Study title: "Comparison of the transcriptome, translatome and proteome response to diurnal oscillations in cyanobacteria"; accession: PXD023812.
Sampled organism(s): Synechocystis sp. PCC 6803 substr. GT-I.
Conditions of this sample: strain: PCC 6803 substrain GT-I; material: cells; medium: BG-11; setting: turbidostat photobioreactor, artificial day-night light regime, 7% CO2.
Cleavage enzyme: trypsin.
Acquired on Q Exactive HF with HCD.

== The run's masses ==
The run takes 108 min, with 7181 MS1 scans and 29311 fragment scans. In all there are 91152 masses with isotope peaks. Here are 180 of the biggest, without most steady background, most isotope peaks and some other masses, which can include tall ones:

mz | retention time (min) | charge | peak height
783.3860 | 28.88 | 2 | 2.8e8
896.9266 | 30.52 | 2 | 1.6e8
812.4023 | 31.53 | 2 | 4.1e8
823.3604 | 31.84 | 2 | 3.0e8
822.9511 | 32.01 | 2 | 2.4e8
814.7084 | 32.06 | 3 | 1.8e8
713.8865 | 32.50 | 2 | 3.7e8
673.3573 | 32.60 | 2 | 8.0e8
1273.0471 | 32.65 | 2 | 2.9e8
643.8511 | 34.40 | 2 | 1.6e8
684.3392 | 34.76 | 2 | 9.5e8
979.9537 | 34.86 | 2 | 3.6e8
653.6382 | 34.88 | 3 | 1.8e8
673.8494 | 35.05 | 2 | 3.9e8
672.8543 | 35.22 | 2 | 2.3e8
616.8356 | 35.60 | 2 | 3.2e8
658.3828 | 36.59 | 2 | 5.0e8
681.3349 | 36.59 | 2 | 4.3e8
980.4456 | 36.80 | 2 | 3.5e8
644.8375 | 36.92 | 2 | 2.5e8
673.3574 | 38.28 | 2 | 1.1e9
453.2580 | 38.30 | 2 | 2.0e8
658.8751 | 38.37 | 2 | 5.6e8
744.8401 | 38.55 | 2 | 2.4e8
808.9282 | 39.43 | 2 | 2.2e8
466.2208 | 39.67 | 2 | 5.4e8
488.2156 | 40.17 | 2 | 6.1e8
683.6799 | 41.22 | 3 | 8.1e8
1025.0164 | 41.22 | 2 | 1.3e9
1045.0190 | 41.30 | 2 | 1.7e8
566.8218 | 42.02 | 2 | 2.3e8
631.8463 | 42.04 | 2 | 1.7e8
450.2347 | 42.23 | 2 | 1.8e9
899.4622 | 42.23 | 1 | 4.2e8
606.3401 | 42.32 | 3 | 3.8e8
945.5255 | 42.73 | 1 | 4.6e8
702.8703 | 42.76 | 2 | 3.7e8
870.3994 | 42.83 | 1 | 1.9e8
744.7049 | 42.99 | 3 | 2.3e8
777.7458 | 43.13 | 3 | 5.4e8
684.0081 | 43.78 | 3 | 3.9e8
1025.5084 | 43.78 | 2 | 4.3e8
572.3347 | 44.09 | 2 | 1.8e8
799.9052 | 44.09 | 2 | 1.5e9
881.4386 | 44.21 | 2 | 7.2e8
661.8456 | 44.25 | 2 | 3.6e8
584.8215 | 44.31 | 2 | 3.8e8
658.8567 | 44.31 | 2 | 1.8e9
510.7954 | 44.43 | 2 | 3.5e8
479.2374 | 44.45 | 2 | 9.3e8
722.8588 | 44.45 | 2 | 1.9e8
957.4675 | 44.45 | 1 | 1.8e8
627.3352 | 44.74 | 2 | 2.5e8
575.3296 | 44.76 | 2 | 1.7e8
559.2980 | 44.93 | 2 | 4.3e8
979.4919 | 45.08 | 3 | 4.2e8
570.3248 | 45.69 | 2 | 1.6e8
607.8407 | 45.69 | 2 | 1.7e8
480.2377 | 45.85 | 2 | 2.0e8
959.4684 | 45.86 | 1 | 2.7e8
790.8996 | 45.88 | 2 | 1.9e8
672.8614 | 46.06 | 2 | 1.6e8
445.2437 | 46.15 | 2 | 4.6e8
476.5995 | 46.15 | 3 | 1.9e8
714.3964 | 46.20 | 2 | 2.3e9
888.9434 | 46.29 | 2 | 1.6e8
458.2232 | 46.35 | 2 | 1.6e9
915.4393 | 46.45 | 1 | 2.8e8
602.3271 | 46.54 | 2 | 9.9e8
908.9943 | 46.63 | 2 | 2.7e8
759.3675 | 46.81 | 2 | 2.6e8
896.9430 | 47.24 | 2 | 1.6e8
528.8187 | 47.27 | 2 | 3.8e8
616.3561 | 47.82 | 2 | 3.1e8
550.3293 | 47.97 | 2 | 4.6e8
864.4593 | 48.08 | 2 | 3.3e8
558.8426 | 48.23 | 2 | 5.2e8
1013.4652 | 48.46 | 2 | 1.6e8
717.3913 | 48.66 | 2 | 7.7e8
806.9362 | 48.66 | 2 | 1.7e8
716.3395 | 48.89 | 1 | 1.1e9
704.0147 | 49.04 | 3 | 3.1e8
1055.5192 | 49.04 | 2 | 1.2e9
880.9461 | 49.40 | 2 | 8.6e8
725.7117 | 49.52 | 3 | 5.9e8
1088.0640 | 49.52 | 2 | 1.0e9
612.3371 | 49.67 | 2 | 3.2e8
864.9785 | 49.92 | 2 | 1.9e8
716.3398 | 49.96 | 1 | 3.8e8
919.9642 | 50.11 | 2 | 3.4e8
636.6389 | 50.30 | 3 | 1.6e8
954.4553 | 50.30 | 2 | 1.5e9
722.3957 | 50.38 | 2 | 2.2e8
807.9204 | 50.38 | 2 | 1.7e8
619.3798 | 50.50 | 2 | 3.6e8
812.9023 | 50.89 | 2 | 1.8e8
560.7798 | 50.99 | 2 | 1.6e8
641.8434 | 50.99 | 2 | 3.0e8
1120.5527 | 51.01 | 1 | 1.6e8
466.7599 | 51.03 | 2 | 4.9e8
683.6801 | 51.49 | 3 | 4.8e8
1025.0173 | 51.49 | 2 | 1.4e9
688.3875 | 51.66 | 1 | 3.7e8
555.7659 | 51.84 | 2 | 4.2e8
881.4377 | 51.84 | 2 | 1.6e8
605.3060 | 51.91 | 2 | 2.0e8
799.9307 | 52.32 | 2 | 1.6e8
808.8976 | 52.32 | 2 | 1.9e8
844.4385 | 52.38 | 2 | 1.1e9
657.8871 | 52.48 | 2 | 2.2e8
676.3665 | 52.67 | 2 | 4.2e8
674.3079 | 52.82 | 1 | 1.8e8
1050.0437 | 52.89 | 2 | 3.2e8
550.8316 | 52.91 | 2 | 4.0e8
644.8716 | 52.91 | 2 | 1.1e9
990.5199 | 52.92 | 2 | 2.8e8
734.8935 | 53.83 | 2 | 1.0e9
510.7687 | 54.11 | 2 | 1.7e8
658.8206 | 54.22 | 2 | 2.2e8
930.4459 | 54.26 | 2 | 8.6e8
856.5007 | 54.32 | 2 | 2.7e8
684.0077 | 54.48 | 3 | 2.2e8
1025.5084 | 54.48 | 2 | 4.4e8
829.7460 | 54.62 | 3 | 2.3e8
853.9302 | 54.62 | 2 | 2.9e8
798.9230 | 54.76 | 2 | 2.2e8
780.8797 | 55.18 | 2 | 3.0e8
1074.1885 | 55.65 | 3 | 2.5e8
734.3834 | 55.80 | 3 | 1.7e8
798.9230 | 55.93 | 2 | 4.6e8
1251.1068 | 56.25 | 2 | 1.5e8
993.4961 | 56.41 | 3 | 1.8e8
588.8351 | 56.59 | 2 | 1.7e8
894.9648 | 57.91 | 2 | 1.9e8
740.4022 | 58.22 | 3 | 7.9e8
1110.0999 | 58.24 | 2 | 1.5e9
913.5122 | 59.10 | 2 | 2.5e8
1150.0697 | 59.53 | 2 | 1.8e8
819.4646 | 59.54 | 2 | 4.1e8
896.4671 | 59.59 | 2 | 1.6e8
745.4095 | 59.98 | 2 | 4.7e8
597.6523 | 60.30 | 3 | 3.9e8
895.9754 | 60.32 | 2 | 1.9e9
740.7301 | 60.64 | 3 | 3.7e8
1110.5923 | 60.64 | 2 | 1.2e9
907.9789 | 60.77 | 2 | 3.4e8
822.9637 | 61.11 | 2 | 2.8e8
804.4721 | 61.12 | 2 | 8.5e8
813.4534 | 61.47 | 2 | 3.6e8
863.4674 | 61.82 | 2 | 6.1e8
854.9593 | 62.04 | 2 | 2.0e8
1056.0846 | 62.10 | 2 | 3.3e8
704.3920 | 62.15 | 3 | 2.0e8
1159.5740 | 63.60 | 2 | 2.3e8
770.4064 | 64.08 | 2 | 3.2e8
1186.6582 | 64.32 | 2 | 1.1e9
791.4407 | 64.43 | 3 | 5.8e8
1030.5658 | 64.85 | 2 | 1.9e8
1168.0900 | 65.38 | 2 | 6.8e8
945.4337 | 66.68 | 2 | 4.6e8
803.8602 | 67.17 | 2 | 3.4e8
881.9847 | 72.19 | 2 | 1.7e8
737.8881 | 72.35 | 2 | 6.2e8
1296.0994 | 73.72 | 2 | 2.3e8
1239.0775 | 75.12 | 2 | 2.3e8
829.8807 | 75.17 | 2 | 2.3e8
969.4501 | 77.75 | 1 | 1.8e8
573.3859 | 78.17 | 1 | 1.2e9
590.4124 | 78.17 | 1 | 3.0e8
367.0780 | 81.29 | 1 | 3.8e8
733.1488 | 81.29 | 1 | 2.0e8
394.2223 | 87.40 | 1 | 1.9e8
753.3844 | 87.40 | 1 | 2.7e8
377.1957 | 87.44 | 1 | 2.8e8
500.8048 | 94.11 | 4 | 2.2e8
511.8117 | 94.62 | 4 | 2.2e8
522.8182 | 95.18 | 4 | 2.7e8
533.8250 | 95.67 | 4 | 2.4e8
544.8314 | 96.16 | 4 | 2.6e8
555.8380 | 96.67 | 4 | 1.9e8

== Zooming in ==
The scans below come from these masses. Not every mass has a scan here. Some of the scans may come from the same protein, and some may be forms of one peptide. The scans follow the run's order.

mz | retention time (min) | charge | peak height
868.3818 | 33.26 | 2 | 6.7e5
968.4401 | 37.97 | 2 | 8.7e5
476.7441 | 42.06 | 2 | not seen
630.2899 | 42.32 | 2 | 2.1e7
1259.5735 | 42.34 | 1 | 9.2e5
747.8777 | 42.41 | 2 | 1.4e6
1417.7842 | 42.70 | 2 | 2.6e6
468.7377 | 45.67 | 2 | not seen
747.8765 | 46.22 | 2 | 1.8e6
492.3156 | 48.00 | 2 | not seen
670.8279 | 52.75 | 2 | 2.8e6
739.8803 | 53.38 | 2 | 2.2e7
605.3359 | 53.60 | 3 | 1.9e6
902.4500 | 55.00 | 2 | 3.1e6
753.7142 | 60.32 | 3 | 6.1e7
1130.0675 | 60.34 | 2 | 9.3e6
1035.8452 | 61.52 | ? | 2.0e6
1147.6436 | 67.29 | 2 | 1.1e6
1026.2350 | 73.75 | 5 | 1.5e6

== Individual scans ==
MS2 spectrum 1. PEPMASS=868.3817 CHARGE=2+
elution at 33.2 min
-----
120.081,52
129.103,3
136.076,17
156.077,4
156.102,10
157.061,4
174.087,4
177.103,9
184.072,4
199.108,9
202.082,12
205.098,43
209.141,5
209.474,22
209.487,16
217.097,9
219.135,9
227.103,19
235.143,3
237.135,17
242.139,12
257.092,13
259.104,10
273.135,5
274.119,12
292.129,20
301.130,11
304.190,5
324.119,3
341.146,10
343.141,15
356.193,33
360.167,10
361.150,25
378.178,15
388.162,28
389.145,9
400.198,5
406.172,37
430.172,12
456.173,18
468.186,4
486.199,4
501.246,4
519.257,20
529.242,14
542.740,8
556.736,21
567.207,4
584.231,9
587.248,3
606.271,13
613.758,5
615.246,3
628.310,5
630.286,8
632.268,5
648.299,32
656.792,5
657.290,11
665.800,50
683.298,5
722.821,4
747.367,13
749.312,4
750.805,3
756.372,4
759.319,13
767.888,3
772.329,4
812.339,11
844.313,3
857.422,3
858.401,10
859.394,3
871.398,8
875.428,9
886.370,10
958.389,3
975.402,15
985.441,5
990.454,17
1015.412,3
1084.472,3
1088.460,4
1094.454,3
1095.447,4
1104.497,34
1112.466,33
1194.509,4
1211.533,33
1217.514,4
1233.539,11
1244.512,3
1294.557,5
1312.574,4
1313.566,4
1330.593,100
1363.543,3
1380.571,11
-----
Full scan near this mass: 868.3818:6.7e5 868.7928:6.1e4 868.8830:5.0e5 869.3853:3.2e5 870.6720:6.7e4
Leading candidate: FGSNPENDQVEYHVT - 99%
From: Slr1854 protein (slr1854, P73605)
Interpreted peaks: 120.081: F immonium; 136.076: Y immonium; 174.087: internal-SN-CO; 177.103: a2; 184.072: internal-SN-H2O; 199.108: internal-PE-CO; 202.082: internal-SN; 205.098: b2; 209.141: internal-HV-CO; 219.135: y2; 227.103: internal-PE; 237.135: internal-HV; 259.104: internal-GSN; 273.135: internal-YH-CO; 274.119: b3-H2O; 292.129: b3; 301.130: internal-YH; 341.146: internal-NPE; 356.193: y3; 378.178: a4; 388.162: b4-H2O; 389.145: b4-NH3; 400.198: internal-YHV; 406.172: b4; 430.172: internal-EYH; 456.173: internal-PEND; 486.199: b5-NH3; 501.246: y4-H2O; 519.257: y4; 529.242: internal-VEYH; 584.231: internal-PENDQ; 615.246: b6-NH3; 630.286: y5-H2O; 632.268: b6; 648.299: y5; 656.792: y11-H2O 2+; 657.290: y11-NH3 2+; 665.800: y11 2+; 683.298: internal-PENDQV; 722.821: y12 2+; 747.367: y6; 750.805: b13-NH3 2+; 759.319: b13 2+; 844.313: b8-NH3; 857.422: y7-H2O; 858.401: y7-NH3; 875.428: y7; 990.454: y8; 1088.460: b10; 1104.497: y9; 1217.514: b11; 1233.539: y10; 1312.574: y11-H2O; 1313.566: y11-NH3; 1330.593: y11; 1363.543: b12-NH3; 1380.571: b12

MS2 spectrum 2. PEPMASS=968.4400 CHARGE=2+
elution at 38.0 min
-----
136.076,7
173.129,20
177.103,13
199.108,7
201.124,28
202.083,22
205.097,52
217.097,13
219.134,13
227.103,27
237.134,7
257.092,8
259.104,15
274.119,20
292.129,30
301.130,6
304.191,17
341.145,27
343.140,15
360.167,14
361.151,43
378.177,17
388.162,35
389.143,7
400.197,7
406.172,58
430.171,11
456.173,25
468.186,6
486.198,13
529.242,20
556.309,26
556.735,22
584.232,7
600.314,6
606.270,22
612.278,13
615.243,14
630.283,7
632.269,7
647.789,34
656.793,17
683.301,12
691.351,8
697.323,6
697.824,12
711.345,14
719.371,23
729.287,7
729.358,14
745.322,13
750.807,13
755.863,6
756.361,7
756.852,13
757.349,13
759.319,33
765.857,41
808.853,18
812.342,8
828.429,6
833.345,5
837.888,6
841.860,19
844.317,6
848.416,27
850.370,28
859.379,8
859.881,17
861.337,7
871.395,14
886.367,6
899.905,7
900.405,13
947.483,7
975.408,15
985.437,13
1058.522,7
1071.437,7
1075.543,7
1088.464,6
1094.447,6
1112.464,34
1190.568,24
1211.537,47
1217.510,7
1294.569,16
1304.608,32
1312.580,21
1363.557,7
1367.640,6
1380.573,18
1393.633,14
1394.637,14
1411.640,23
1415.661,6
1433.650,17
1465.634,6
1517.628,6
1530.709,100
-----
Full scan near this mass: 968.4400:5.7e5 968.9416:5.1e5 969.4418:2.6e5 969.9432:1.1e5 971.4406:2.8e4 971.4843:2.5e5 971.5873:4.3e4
Compared with scan 1, this peptide measures about 200.12 Da heavier. Recurring here: that scan's b3, b4, b6, b10, b11, b12, b13 2+ and y2. Shifted by that mass: that scan's y3 to 556.309 (y5 here), y4 to 719.371 (y6 here), y5 to 848.416 (y7 here), y6 to 947.483 (y8 here), y7 to 1075.543 (y9 here).
Leading candidate: FGSNPENDQVEYHVTVT - 99%
From: Slr1854 protein (slr1854, P73605)
Interpreted peaks: 136.076: Y immonium; 177.103: a2; 199.108: internal-PE-CO; 201.124: y2-H2O; 202.083: internal-SN; 205.097: b2; 219.134: y2; 227.103: internal-PE; 237.134: internal-HV; 259.104: internal-GSN; 274.119: b3-H2O; 292.129: b3; 301.130: internal-YH; 341.145: internal-NPE; 378.177: a4; 388.162: b4-H2O; 389.143: b4-NH3; 400.197: internal-YHV; 406.172: b4; 430.171: internal-EYH; 456.173: internal-PEND; 486.198: b5-NH3; 529.242: internal-VEYH; 556.309: y5; 584.232: internal-PENDQ; 615.243: b6-NH3; 632.269: b6; 683.301: internal-PENDQV; 719.371: y6; 729.287: b7-NH3; 750.807: b13-NH3 2+; 756.852: y13-H2O 2+; 757.349: y13-NH3 2+; 759.319: b13 2+; 765.857: y13 2+; 808.853: b14 2+; 833.345: a8; 844.317: b8-NH3; 848.416: y7; 850.370: b15-H2O 2+; 859.379: b15 2+; 861.337: b8; 899.905: b16-H2O 2+; 900.405: b16-NH3 2+; 947.483: y8; 1058.522: y9-NH3; 1071.437: b10-NH3; 1075.543: y9; 1088.464: b10; 1190.568: y10; 1217.510: b11; 1304.608: y11; 1380.573: b12; 1433.650: y12; 1517.628: b13; 1530.709: y13

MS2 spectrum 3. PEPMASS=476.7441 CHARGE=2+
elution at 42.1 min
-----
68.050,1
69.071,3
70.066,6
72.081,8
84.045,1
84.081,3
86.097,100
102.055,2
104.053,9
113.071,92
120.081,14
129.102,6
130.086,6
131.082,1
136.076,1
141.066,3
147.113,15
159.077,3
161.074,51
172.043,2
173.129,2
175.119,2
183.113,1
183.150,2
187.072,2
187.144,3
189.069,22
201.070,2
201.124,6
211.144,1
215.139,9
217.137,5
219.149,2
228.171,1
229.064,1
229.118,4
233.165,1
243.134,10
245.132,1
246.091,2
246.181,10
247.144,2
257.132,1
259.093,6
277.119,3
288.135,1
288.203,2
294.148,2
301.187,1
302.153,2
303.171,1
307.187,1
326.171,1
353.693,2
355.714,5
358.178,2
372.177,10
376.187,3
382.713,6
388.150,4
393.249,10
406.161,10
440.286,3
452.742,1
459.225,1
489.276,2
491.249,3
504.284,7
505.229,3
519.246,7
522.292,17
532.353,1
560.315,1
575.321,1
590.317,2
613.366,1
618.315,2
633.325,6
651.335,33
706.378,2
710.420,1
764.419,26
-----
Leading candidate: GMIEEFVK - 99%
From: Slr1854 protein (slr1854, P73605)
Interpreted peaks: 72.081: V immonium; 84.045: E-H2O immonium; 84.081: K-NH3 immonium; 86.097: L/I immonium; 102.055: E immonium; 104.053: M immonium; 120.081: F immonium; 129.102: y1-H2O; 130.086: y1-NH3; 147.113: y1; 161.074: a2; 189.069: b2; 215.139: internal-IE-CO; 217.137: internal-MI-CO; 219.149: internal-FV-CO; 228.171: y2-H2O; 243.134: internal-IE; 245.132: internal-MI; 246.181: y2; 247.144: internal-FV; 259.093: internal-EE; 277.119: internal-EF; 302.153: b3; 326.171: y5 2+; 358.178: internal-EFV-H2O; 372.177: internal-IEE; 376.187: internal-EFV; 382.713: y6 2+; 388.150: internal-EEF-H2O; 393.249: y3; 406.161: internal-EEF; 504.284: y4-H2O; 505.229: internal-EEFV; 519.246: internal-IEEF; 522.292: y4; 633.325: y5-H2O; 651.335: y5; 764.419: y6

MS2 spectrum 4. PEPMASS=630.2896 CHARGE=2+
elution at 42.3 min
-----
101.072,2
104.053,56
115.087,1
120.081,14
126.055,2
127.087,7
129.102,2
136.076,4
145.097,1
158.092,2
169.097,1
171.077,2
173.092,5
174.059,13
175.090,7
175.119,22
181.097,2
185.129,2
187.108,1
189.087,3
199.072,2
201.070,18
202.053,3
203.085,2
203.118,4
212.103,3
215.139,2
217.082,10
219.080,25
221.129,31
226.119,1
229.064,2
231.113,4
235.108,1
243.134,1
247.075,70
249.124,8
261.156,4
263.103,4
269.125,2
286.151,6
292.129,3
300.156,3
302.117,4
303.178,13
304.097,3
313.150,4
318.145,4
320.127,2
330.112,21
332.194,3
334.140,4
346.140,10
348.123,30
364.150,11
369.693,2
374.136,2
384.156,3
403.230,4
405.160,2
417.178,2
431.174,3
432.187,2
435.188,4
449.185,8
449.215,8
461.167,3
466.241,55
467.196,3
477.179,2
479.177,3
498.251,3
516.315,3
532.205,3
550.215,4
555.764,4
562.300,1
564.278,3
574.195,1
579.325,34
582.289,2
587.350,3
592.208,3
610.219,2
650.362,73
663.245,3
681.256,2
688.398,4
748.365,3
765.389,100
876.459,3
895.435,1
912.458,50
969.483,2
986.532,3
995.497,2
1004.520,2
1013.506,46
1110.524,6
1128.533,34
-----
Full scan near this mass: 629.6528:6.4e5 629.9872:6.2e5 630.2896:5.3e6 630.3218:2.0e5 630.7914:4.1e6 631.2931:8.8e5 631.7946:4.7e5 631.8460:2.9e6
Leading candidate: MDTFDAIYQR - 99%
From: Protein DrgA (drgA, Q55233)
Interpreted peaks: 101.072: Q immonium; 104.053: M immonium; 120.081: F immonium; 136.076: Y immonium; 158.092: y1-NH3; 175.119: y1; 185.129: internal-AI; 189.087: internal-DT-CO; 199.072: internal-DT-H2O; 217.082: internal-DT; 219.080: a2; 221.129: internal-TF-CO; 229.064: b2-H2O; 231.113: internal-TF-H2O; 235.108: internal-FD-CO; 247.075: b2; 249.124: internal-TF; 263.103: internal-FD; 286.151: y2-NH3; 292.129: internal-YQ; 300.156: internal-DAI; 303.178: y2; 320.127: a3; 330.112: b3-H2O; 334.140: internal-FDA; 346.140: internal-DTF-H2O; 348.123: b3; 364.150: internal-DTF; 435.188: internal-TFDA; 449.215: y3-NH3; 466.241: y3; 477.179: b4-H2O; 479.177: internal-DTFD; 498.251: y8-H2O 2+; 555.764: y9-H2O 2+; 562.300: y4-NH3; 579.325: y4; 592.208: b5-H2O; 610.219: b5; 650.362: y5; 663.245: b6-H2O; 681.256: b6; 748.365: y6-NH3; 765.389: y6; 895.435: y7-NH3; 912.458: y7; 995.497: y8-H2O; 1013.506: y8; 1110.524: y9-H2O; 1128.533: y9

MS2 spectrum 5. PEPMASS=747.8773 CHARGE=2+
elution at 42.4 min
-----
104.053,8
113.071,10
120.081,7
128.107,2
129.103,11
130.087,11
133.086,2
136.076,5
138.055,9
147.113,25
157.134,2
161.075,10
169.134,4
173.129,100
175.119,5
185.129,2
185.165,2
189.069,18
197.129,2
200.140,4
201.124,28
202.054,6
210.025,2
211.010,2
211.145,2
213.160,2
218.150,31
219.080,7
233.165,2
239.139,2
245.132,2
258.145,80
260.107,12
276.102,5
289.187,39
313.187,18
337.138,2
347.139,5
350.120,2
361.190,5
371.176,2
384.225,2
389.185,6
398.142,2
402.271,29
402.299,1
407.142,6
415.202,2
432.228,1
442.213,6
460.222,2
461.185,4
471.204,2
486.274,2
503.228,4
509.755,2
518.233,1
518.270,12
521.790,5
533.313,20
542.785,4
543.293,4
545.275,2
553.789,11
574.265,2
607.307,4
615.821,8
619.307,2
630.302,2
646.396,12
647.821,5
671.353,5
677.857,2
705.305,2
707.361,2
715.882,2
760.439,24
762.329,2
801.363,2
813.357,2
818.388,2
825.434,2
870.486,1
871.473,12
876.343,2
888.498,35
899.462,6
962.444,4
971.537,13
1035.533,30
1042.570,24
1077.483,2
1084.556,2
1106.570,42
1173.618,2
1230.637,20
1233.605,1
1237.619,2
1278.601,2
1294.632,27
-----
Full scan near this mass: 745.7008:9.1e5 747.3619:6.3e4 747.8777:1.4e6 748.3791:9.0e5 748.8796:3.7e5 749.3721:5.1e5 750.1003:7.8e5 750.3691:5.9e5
Leading candidate: SIGMAM(ox)QNLMLAAK - 99%
From: Protein DrgA (drgA, Q55233)
Interpreted peaks: 104.053: M immonium; 129.103: y1-H2O; 130.087: y1-NH3; 147.113: y1; 157.134: internal-LA-CO; 161.075: internal-GM-CO; 173.129: a2; 185.129: internal-LA; 189.069: internal-GM; 200.140: y2-H2O; 201.124: b2; 218.150: y2; 219.080: internal-AM(ox); 245.132: internal-LM; 258.145: b3; 260.107: internal-GMA; 276.102: internal-M(ox)Q; 289.187: y3; 347.139: internal-AM(ox)Q; 350.120: internal-MAM(ox); 361.190: a4; 371.176: b4-H2O; 389.185: b4; 402.271: y4; 407.142: internal-GMAM(ox); 432.228: a5; 442.213: b5-H2O; 460.222: b5; 461.185: internal-AM(ox)QN; 486.274: y9-CH4SO 2+; 503.228: internal-M(ox)QNL; 509.755: y9-NH3 2+; 518.270: y9 2+; 521.790: y10-CH4SO 2+; 533.313: y5; 545.275: y10-NH3 2+; 553.789: y10 2+; 615.821: y12-CH4SO 2+; 619.307: y11 2+; 646.396: y6; 647.821: y12 2+; 715.882: precursor-CH4SO 2+; 760.439: y7; 871.473: y8-NH3; 888.498: y8; 962.444: b9; 971.537: y9-CH4SO; 1035.533: y9; 1042.570: y10-CH4SO; 1106.570: y10; 1173.618: y11-CH4SO; 1230.637: y12-CH4SO; 1237.619: y11; 1294.632: y12

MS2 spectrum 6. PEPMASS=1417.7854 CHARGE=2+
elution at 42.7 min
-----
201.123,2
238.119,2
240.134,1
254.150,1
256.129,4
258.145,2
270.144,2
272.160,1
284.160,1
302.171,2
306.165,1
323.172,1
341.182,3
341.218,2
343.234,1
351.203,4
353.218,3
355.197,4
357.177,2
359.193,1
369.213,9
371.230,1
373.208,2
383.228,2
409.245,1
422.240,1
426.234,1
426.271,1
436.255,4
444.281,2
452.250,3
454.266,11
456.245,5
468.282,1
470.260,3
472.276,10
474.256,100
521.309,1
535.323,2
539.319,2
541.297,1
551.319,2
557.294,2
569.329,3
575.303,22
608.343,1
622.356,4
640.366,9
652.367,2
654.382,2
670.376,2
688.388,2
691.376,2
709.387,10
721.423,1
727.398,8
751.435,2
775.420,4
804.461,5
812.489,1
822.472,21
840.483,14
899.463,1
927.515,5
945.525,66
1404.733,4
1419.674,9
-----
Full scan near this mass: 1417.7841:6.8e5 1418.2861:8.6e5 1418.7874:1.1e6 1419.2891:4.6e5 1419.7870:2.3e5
Leading candidate: unknown

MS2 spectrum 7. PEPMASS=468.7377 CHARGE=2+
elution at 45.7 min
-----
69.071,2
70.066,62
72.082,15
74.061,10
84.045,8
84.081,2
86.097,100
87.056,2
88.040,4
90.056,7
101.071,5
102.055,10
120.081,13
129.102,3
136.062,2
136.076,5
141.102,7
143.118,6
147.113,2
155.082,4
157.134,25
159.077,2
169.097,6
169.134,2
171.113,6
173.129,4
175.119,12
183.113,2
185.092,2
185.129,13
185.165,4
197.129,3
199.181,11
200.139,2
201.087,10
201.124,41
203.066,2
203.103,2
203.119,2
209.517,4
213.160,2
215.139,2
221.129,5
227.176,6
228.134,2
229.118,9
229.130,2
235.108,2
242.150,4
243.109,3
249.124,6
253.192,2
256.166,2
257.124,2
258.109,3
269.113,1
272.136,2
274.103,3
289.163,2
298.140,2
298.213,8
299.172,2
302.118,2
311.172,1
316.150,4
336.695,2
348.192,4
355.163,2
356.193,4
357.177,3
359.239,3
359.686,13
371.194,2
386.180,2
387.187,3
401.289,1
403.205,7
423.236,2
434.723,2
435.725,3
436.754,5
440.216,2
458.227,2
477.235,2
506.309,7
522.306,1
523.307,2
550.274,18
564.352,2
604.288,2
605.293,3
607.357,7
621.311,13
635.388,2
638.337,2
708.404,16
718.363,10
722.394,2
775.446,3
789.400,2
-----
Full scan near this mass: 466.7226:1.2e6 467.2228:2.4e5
Leading candidate: TFVEQIEA - 99%
From: Slr1854 protein (slr1854, P73605)
Interpreted peaks: 72.082: V immonium; 74.061: a1; 84.045: E-H2O immonium; 86.097: L/I immonium; 90.056: y1; 101.071: Q immonium; 102.055: E immonium; 120.081: F immonium; 201.087: y2-H2O; 221.129: a2; 249.124: b2; 348.192: b3; 357.177: internal-VEQ; 371.194: internal-EQI; 477.235: b4; 605.293: b5

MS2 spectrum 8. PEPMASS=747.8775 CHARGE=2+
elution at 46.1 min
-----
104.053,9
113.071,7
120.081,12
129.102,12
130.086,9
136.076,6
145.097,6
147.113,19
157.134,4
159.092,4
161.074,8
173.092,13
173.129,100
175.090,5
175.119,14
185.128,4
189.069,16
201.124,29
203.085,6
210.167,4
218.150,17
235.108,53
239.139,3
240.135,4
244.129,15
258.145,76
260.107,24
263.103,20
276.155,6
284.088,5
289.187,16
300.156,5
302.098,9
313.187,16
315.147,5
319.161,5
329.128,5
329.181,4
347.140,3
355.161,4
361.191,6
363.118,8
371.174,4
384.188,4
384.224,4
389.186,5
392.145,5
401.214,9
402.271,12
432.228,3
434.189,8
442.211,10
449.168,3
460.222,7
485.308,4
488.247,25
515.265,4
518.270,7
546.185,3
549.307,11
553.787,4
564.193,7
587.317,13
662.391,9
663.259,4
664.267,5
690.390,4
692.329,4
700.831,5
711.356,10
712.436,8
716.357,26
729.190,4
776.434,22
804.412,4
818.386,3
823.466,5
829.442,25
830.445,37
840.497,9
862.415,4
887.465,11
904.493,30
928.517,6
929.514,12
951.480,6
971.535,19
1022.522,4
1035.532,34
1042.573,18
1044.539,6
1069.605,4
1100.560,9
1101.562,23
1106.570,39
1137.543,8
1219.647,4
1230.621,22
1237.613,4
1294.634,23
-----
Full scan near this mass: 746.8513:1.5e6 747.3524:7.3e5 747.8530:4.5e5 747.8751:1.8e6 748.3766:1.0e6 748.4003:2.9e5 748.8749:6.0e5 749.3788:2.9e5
The same precursor as scan 5, but 4 min later. A modification may sit on another residue here, which would move the fragments between the two sites. Recurring here: scan 5's y3, y4, y9, y9 2+, y10, y10 2+, y11 and y12.
Leading candidate: SIGMAMQNLM(ox)LAAK - 99%
From: Protein DrgA (drgA, Q55233)
Interpreted peaks: 104.053: M immonium; 129.102: y1-H2O; 130.086: y1-NH3; 147.113: y1; 157.134: internal-LA-CO; 161.074: internal-GM-CO; 173.129: a2; 175.090: internal-MA-CO; 185.128: internal-LA; 189.069: internal-GM; 201.124: b2; 203.085: internal-MA; 218.150: y2; 240.135: b3-H2O; 258.145: b3; 260.107: internal-MQ; 289.187: y3; 361.191: a4; 371.174: b4-H2O; 389.186: b4; 402.271: y4; 432.228: a5; 442.211: b5-H2O; 460.222: b5; 485.308: y5-CH4SO; 518.270: y9 2+; 549.307: y5; 553.787: y10 2+; 662.391: y6; 712.436: y7-CH4SO; 776.434: y7; 840.497: y8-CH4SO; 887.465: y8-NH3; 904.493: y8; 971.535: y9-CH4SO; 1035.532: y9; 1042.573: y10-CH4SO; 1106.570: y10; 1237.613: y11; 1294.634: y12
Looks chimeric with: DFEGDVIEVSPER (2+, m/z 746.35): 175.119: y1; 263.103: b2; 392.145: b3; 401.214: y3; 449.168: b4; 488.247: y4; 564.193: b5; 587.317: y5; 663.259: b6; 716.357: y6; 829.442: y7; 928.517: y8; 1100.560: y10

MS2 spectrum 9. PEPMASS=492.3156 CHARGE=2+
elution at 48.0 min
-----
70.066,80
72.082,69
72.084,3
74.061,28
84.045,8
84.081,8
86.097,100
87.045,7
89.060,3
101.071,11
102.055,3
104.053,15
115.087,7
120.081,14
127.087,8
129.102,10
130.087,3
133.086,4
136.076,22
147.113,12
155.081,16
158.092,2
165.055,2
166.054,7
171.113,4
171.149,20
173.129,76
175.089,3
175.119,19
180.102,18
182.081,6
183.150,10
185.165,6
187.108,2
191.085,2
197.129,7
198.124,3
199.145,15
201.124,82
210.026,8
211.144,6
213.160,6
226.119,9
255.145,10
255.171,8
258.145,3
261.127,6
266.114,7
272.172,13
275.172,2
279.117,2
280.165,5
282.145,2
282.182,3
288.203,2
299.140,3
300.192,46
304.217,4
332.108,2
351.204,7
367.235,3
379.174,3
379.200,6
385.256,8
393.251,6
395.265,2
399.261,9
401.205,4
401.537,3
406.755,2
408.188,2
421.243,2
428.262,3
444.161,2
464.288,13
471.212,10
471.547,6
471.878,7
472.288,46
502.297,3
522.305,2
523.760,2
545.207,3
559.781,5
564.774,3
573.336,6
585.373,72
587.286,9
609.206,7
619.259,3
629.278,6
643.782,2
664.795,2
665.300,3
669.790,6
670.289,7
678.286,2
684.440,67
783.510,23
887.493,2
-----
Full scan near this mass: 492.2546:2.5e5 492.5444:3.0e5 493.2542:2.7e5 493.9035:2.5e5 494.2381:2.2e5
Leading candidate: SLVVLSIPR - 99%
From: Membrane bound protein LytR (lytR, P74136)
Interpreted peaks: 70.066: P immonium; 72.082: V immonium; 86.097: L/I immonium; 158.092: y1-NH3; 171.149: internal-VV-CO; 173.129: a2; 175.119: y1; 183.150: internal-IP-CO; 185.165: internal-LV-CO; 199.145: internal-VV; 201.124: b2; 211.144: internal-IP; 213.160: internal-LV; 255.145: y2-NH3; 272.172: y2; 282.182: b3-H2O; 300.192: b3; 385.256: y3; 399.261: b4; 472.288: y4; 585.373: y5; 684.440: y6; 783.510: y7

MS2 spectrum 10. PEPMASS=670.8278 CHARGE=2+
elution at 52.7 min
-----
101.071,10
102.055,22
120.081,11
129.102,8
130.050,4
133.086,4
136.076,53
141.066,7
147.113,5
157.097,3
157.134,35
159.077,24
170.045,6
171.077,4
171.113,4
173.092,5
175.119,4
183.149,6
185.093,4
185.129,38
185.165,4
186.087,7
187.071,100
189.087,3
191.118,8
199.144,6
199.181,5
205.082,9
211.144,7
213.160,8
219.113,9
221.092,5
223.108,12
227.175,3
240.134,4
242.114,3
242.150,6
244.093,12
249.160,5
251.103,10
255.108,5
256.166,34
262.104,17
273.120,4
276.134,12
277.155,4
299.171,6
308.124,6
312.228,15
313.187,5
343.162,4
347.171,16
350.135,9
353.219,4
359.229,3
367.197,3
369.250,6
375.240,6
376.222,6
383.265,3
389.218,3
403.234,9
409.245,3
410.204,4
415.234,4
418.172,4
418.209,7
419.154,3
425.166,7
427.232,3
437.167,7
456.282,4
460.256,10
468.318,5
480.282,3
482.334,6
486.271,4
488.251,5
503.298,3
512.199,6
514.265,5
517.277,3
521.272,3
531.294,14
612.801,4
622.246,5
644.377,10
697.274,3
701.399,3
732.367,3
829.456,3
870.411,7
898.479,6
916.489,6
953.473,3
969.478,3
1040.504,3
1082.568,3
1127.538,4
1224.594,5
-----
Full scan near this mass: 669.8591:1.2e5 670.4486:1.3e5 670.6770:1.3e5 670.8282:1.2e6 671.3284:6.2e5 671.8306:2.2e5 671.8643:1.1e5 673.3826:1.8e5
Leading candidate: AIAFQLGQSYGEG - 99%
From: Uncharacterized SufE-like protein slr1419 (slr1419, P74523)
Interpreted peaks: 101.071: Q immonium; 102.055: E immonium; 120.081: F immonium; 136.076: Y immonium; 157.134: a2; 171.113: internal-LG; 185.129: b2; 186.087: internal-GQ; 187.071: y2-H2O; 191.118: internal-AF-CO; 205.082: y2; 219.113: internal-AF; 221.092: internal-YG; 223.108: internal-SY-CO; 242.150: internal-QL; 244.093: y3-H2O; 251.103: internal-SY; 255.108: internal-GQS-H2O; 256.166: b3; 262.104: y3; 273.120: internal-GQS; 276.134: internal-FQ; 299.171: internal-QLG; 308.124: internal-SYG; 347.171: internal-AFQ; 350.135: internal-YGE; 375.240: a4; 389.218: internal-FQL; 403.234: b4; 425.166: y4; 427.232: internal-QLGQ; 437.167: internal-SYGE; 460.256: internal-IAFQ; 503.298: a5; 512.199: y5; 514.265: b5-NH3; 531.294: b5; 622.246: y6-H2O; 644.377: b6; 697.274: y7; 701.399: b7; 829.456: b8; 898.479: b9-H2O; 916.489: b9

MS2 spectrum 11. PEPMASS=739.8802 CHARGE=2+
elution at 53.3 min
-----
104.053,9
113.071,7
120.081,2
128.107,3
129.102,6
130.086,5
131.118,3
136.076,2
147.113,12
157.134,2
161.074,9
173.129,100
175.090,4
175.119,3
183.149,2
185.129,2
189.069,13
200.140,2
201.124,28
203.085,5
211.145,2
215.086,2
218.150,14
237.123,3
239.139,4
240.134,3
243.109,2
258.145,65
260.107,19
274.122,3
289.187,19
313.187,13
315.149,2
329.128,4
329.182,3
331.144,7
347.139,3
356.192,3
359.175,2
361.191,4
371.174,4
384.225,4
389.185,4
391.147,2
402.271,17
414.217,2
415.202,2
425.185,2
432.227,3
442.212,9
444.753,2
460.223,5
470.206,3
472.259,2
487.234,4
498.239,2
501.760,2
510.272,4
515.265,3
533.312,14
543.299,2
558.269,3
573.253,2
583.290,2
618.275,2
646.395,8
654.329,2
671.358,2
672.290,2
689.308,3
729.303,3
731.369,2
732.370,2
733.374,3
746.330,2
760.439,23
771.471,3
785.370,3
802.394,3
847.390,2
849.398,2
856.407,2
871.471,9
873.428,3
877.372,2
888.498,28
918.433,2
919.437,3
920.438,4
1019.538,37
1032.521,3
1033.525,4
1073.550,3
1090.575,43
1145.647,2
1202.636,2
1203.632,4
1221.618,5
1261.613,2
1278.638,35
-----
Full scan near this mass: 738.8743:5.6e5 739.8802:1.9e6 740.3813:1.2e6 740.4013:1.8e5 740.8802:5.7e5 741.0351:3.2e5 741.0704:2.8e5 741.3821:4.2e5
Compared with scan 5, the neutral mass is about 15.99 Da lighter. Shared peaks include scan 5's y1, y2, y3, y4, y5, y6, y7 and y8. Shifted by that mass, divided by the ion's charge: scan 5's y9 to 1019.538, y9 2+ to 510.272, y10 to 1090.575, y11 to 1221.618, y12 to 1278.638.
Leading candidate: SIGMAMQNLMLAAK - 99%
From: Protein DrgA (drgA, Q55233)
Interpreted peaks: 104.053: M immonium; 129.102: y1-H2O; 130.086: y1-NH3; 147.113: y1; 157.134: internal-LA-CO; 161.074: internal-GM-CO; 173.129: a2; 175.090: internal-MA-CO; 185.129: internal-LA; 189.069: internal-GM; 200.140: y2-H2O; 201.124: b2; 203.085: internal-MA; 218.150: y2; 240.134: b3-H2O; 243.109: internal-QN; 258.145: b3; 260.107: internal-MQ; 289.187: y3; 331.144: internal-AMQ; 356.192: internal-QNL; 359.175: internal-NLM; 361.191: a4; 371.174: b4-H2O; 389.185: b4; 391.147: internal-GMAM; 402.271: y4; 432.227: a5; 442.212: b5-H2O; 444.753: y8 2+; 460.223: b5; 472.259: internal-NLML; 487.234: internal-MQNL; 501.760: y9-NH3 2+; 510.272: y9 2+; 533.312: y5; 573.253: b6-H2O; 646.395: y6; 731.369: precursor-NH3 2+; 760.439: y7; 871.471: y8-NH3; 888.498: y8; 1019.538: y9; 1073.550: y10-NH3; 1090.575: y10; 1221.618: y11; 1261.613: b12; 1278.638: y12

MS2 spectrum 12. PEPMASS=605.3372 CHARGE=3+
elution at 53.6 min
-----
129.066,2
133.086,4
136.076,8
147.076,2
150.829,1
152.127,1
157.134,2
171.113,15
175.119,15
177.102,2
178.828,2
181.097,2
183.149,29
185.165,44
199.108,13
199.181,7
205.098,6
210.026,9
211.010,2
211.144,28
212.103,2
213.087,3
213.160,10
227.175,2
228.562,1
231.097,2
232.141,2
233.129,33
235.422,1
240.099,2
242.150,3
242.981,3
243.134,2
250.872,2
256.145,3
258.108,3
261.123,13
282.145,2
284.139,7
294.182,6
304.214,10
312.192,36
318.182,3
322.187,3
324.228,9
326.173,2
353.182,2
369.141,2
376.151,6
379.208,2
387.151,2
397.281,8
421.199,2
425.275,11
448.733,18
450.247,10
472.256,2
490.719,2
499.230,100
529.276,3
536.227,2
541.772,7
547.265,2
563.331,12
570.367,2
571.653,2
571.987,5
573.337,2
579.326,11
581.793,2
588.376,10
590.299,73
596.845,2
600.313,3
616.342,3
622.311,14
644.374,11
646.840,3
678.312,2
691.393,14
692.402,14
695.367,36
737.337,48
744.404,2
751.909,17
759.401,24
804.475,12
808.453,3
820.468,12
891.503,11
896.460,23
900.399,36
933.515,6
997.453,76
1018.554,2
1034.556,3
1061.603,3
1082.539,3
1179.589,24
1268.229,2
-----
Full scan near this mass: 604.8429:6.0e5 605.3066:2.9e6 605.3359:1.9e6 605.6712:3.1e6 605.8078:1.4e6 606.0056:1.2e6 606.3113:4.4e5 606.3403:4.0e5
Leading candidate: TPLLPLPWHDATSPLR - 99%
From: CRISPR-associated RAMP Cmr3 (sll7089, Q6ZEA9)
Interpreted peaks: 171.113: a2; 175.119: y1; 181.097: b2-H2O; 199.108: b2; 294.182: b3-H2O; 312.192: b3; 324.228: internal-PLL; 397.281: a4; 421.199: internal-PWH; 425.275: b4; 448.733: y8 2+; 536.227: internal-PWHD; 541.772: y9 2+; 571.653: y15 3+; 573.337: y5; 590.299: y10 2+; 644.374: y6; 646.840: y11 2+; 695.367: y12 2+; 751.909: y13 2+; 759.401: y7; 808.453: y14 2+; 896.460: y8; 1082.539: y9; 1179.589: y10

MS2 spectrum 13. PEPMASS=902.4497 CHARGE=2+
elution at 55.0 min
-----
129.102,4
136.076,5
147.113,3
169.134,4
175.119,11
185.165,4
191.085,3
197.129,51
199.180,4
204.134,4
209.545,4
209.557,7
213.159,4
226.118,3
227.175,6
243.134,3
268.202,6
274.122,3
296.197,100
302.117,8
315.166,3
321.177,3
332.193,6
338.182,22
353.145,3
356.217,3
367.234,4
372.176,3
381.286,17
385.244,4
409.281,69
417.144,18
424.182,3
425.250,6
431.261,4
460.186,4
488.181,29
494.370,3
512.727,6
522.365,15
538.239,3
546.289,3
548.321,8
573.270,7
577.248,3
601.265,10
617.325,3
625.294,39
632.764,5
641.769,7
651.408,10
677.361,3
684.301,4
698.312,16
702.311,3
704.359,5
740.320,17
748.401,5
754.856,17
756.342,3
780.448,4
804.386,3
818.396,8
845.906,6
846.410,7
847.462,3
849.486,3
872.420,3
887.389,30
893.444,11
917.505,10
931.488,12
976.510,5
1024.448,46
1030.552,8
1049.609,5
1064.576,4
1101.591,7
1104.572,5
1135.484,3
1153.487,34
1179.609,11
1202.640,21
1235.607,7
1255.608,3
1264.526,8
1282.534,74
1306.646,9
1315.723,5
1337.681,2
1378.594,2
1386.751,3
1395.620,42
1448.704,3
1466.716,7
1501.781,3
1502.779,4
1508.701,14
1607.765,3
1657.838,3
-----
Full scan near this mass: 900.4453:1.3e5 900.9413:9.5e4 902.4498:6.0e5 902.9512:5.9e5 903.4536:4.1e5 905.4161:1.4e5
Leading candidate: (+26)-IGVLIEEHFDGTEYR - 70%
From: Slr1854 protein (slr1854, P73605), if the peptide is right
Interpreted peaks: 136.076: Y immonium; 169.134: a2; 175.119: y1; 185.165: internal-VL-CO; 197.129: b2; 199.180: internal-LI-CO; 213.159: internal-VL; 227.175: internal-LI; 243.134: internal-IE; 268.202: a3; 296.197: b3; 338.182: y2; 356.217: internal-LIE; 372.176: internal-IEE; 381.286: a4; 409.281: b4; 494.370: a5; 512.727: y8 2+; 522.365: b5; 577.248: y9 2+; 625.294: y5; 632.764: y10-H2O 2+; 641.769: y10 2+; 651.408: b6; 698.312: y11 2+; 740.320: y6; 754.856: y12 2+; 780.448: b7; 804.386: y13 2+; 887.389: y7; 893.444: precursor-H2O 2+; 917.505: b8; 1024.448: y8; 1064.576: b9; 1135.484: y9-H2O; 1153.487: y9; 1179.609: b10; 1264.526: y10-H2O; 1282.534: y10; 1337.681: b12; 1378.594: y11-NH3; 1395.620: y11; 1448.704: b13-H2O; 1466.716: b13; 1508.701: y12; 1607.765: y13

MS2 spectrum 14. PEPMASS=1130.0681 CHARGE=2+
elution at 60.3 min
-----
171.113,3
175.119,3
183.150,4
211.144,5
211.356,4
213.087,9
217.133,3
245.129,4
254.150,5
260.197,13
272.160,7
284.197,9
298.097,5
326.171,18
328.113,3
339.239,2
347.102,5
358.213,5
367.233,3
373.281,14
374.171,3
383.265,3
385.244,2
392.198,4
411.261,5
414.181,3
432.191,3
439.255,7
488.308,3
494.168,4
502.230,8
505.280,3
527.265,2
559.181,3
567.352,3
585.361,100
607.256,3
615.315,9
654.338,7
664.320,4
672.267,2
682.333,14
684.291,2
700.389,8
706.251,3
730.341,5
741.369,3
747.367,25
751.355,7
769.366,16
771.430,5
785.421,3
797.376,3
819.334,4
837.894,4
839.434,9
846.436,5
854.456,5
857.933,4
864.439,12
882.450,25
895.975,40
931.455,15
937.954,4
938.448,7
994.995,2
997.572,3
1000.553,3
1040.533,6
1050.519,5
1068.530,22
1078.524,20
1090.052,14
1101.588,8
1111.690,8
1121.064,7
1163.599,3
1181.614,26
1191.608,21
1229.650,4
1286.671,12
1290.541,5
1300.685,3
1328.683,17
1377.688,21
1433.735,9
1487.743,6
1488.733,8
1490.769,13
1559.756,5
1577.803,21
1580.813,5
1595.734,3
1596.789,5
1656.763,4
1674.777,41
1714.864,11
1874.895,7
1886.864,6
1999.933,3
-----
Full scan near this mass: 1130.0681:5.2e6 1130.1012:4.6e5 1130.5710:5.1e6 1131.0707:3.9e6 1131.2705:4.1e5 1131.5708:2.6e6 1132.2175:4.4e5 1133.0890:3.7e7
Leading candidate: LGTIC(cam)HSLWLFC(cam)ADPDLLK - 99%
From: Slr1854 protein (slr1854, P73605)
Interpreted peaks: 171.113: b2; 213.087: internal-DP; 254.150: b3-H2O; 260.197: y2; 272.160: b3; 298.097: internal-C(cam)H; 326.171: internal-PDL; 328.113: internal-DPD; 347.102: internal-C(cam)AD; 367.233: b4-H2O; 373.281: y3; 385.244: b4; 432.191: internal-GTIC(cam); 439.255: internal-PDLL; 488.308: y4; 494.168: internal-FC(cam)AD; 527.265: b5-H2O; 567.352: y5-H2O; 585.361: y5; 654.338: a6; 664.320: b6-H2O; 682.333: b6; 700.389: y6; 741.369: a7; 751.355: b7-H2O; 769.366: b7; 771.430: y7; 837.894: b14 2+; 854.456: a8; 857.933: y14 2+; 864.439: b8-H2O; 882.450: b8; 931.455: y8; 937.954: y15 2+; 938.448: y15 2+ 13C; 1040.533: a9; 1050.519: b9-H2O; 1068.530: b9; 1078.524: y9; 1121.064: precursor-H2O 2+; 1163.599: b10-H2O; 1181.614: b10; 1191.608: y10; 1300.685: a11; 1328.683: b11; 1377.688: y11; 1490.769: y12; 1559.756: b13; 1577.803: y13; 1656.763: b14-H2O; 1674.777: b14; 1714.864: y14; 1874.895: y15; 1886.864: b16; 1999.933: b17

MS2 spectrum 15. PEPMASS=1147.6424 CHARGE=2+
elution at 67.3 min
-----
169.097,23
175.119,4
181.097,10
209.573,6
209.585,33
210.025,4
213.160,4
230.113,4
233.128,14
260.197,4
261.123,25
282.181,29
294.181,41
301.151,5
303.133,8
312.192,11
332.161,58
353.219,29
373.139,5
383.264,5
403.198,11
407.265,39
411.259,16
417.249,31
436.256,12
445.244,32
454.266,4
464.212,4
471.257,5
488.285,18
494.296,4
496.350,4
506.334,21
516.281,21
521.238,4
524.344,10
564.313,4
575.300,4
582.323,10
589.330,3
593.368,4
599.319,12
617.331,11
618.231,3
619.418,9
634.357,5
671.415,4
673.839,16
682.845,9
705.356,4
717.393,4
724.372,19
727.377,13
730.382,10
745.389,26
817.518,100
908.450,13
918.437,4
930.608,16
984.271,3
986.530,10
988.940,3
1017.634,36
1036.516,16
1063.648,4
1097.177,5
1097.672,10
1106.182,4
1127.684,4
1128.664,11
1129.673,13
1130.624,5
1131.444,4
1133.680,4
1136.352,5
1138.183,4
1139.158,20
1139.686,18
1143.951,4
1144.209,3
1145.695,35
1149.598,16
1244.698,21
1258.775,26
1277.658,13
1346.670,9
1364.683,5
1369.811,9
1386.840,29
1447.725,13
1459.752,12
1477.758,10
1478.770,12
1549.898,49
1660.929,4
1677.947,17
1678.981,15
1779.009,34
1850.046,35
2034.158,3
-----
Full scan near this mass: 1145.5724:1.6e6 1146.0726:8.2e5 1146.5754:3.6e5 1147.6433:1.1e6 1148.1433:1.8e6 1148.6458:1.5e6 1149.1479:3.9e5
Leading candidate: YPAIATQYQIQSLPTLVLFK - 95%
From: Thioredoxin-like protein slr0233 (slr0233, P52232)
Interpreted peaks: 169.097: internal-PA; 213.160: internal-LV; 230.113: internal-TQ; 233.128: a2; 261.123: b2; 282.181: internal-PAI; 294.181: y2; 301.151: internal-ATQ; 312.192: internal-LPT; 332.161: b3; 353.219: internal-PAIA; 407.265: y3; 411.259: internal-PTLV; 417.249: a4; 445.244: b4; 454.266: internal-PAIAT; 464.212: internal-ATQY; 488.285: a5; 506.334: y4; 516.281: b5; 521.238: internal-TQYQ; 524.344: internal-PTLVL; 582.323: internal-PAIATQ; 589.330: a6; 599.319: b6-H2O; 617.331: b6; 619.418: y5; 671.415: internal-PTLVLF; 717.393: a7; 727.377: b7-H2O; 745.389: b7; 817.518: y7; 908.450: b8; 930.608: y8; 1017.634: y9; 1036.516: b9; 1127.684: y10-H2O; 1128.664: y10-NH3; 1129.673: y10-NH3 13C; 1145.695: y10; 1149.598: b10; 1258.775: y11; 1277.658: b11; 1346.670: b12-H2O; 1364.683: b12; 1369.811: y12-NH3; 1386.840: y12; 1459.752: b13-H2O; 1477.758: b13; 1478.770: b13 13C; 1549.898: y13; 1660.929: y14-NH3; 1677.947: y14; 1779.009: y15; 1850.046: y16; 2034.158: y18

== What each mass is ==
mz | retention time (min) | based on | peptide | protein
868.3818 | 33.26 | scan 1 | FGSNPENDQVEYHVT | Slr1854 protein (P73605)
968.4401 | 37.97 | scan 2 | FGSNPENDQVEYHVTVT | Slr1854 protein (P73605)
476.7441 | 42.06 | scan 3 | GMIEEFVK | Slr1854 protein (P73605)
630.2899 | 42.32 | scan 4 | MDTFDAIYQR | drgA
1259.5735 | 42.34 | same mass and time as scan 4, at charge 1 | MDTFDAIYQR | drgA
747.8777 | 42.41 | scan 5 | SIGMAM(ox)QNLMLAAK | drgA
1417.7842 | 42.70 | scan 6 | unknown | -
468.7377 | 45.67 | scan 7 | TFVEQIEA | Slr1854 protein (P73605)
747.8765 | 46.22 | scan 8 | SIGMAMQNLM(ox)LAAK | drgA
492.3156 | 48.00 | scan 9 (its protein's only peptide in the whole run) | SLVVLSIPR | lytR (rests on one peptide)
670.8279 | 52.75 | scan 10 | AIAFQLGQSYGEG | slr1419
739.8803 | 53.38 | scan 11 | SIGMAMQNLMLAAK | drgA
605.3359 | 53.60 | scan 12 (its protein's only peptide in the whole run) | TPLLPLPWHDATSPLR | CRISPR-associated RAMP Cmr3 (Q6ZEA9) (rests on one peptide)
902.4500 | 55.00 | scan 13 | (+26)-IGVLIEEHFDGTEYR (uncertain) | Slr1854 protein (P73605), if the peptide is right
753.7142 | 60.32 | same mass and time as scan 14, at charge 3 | LGTIC(cam)HSLWLFC(cam)ADPDLLK | Slr1854 protein (P73605)
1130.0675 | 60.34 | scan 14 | LGTIC(cam)HSLWLFC(cam)ADPDLLK | Slr1854 protein (P73605)
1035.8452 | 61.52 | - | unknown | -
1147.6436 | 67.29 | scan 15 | YPAIATQYQIQSLPTLVLFK | slr0233
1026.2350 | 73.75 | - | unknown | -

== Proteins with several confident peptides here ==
- Scans 1, 2, 3, 7 and 14: 5 peptides of Slr1854 protein (slr1854, P73605). These scans cover residues 49-65, 121-139 and 183-198 of its 198 residues. Scan 13 may belong here too.
- Scans 4, 5, 8 and 11: 2 peptides of Protein DrgA (drgA, Q55233). These scans cover residues 1-10 and 127-140 of its 210 residues.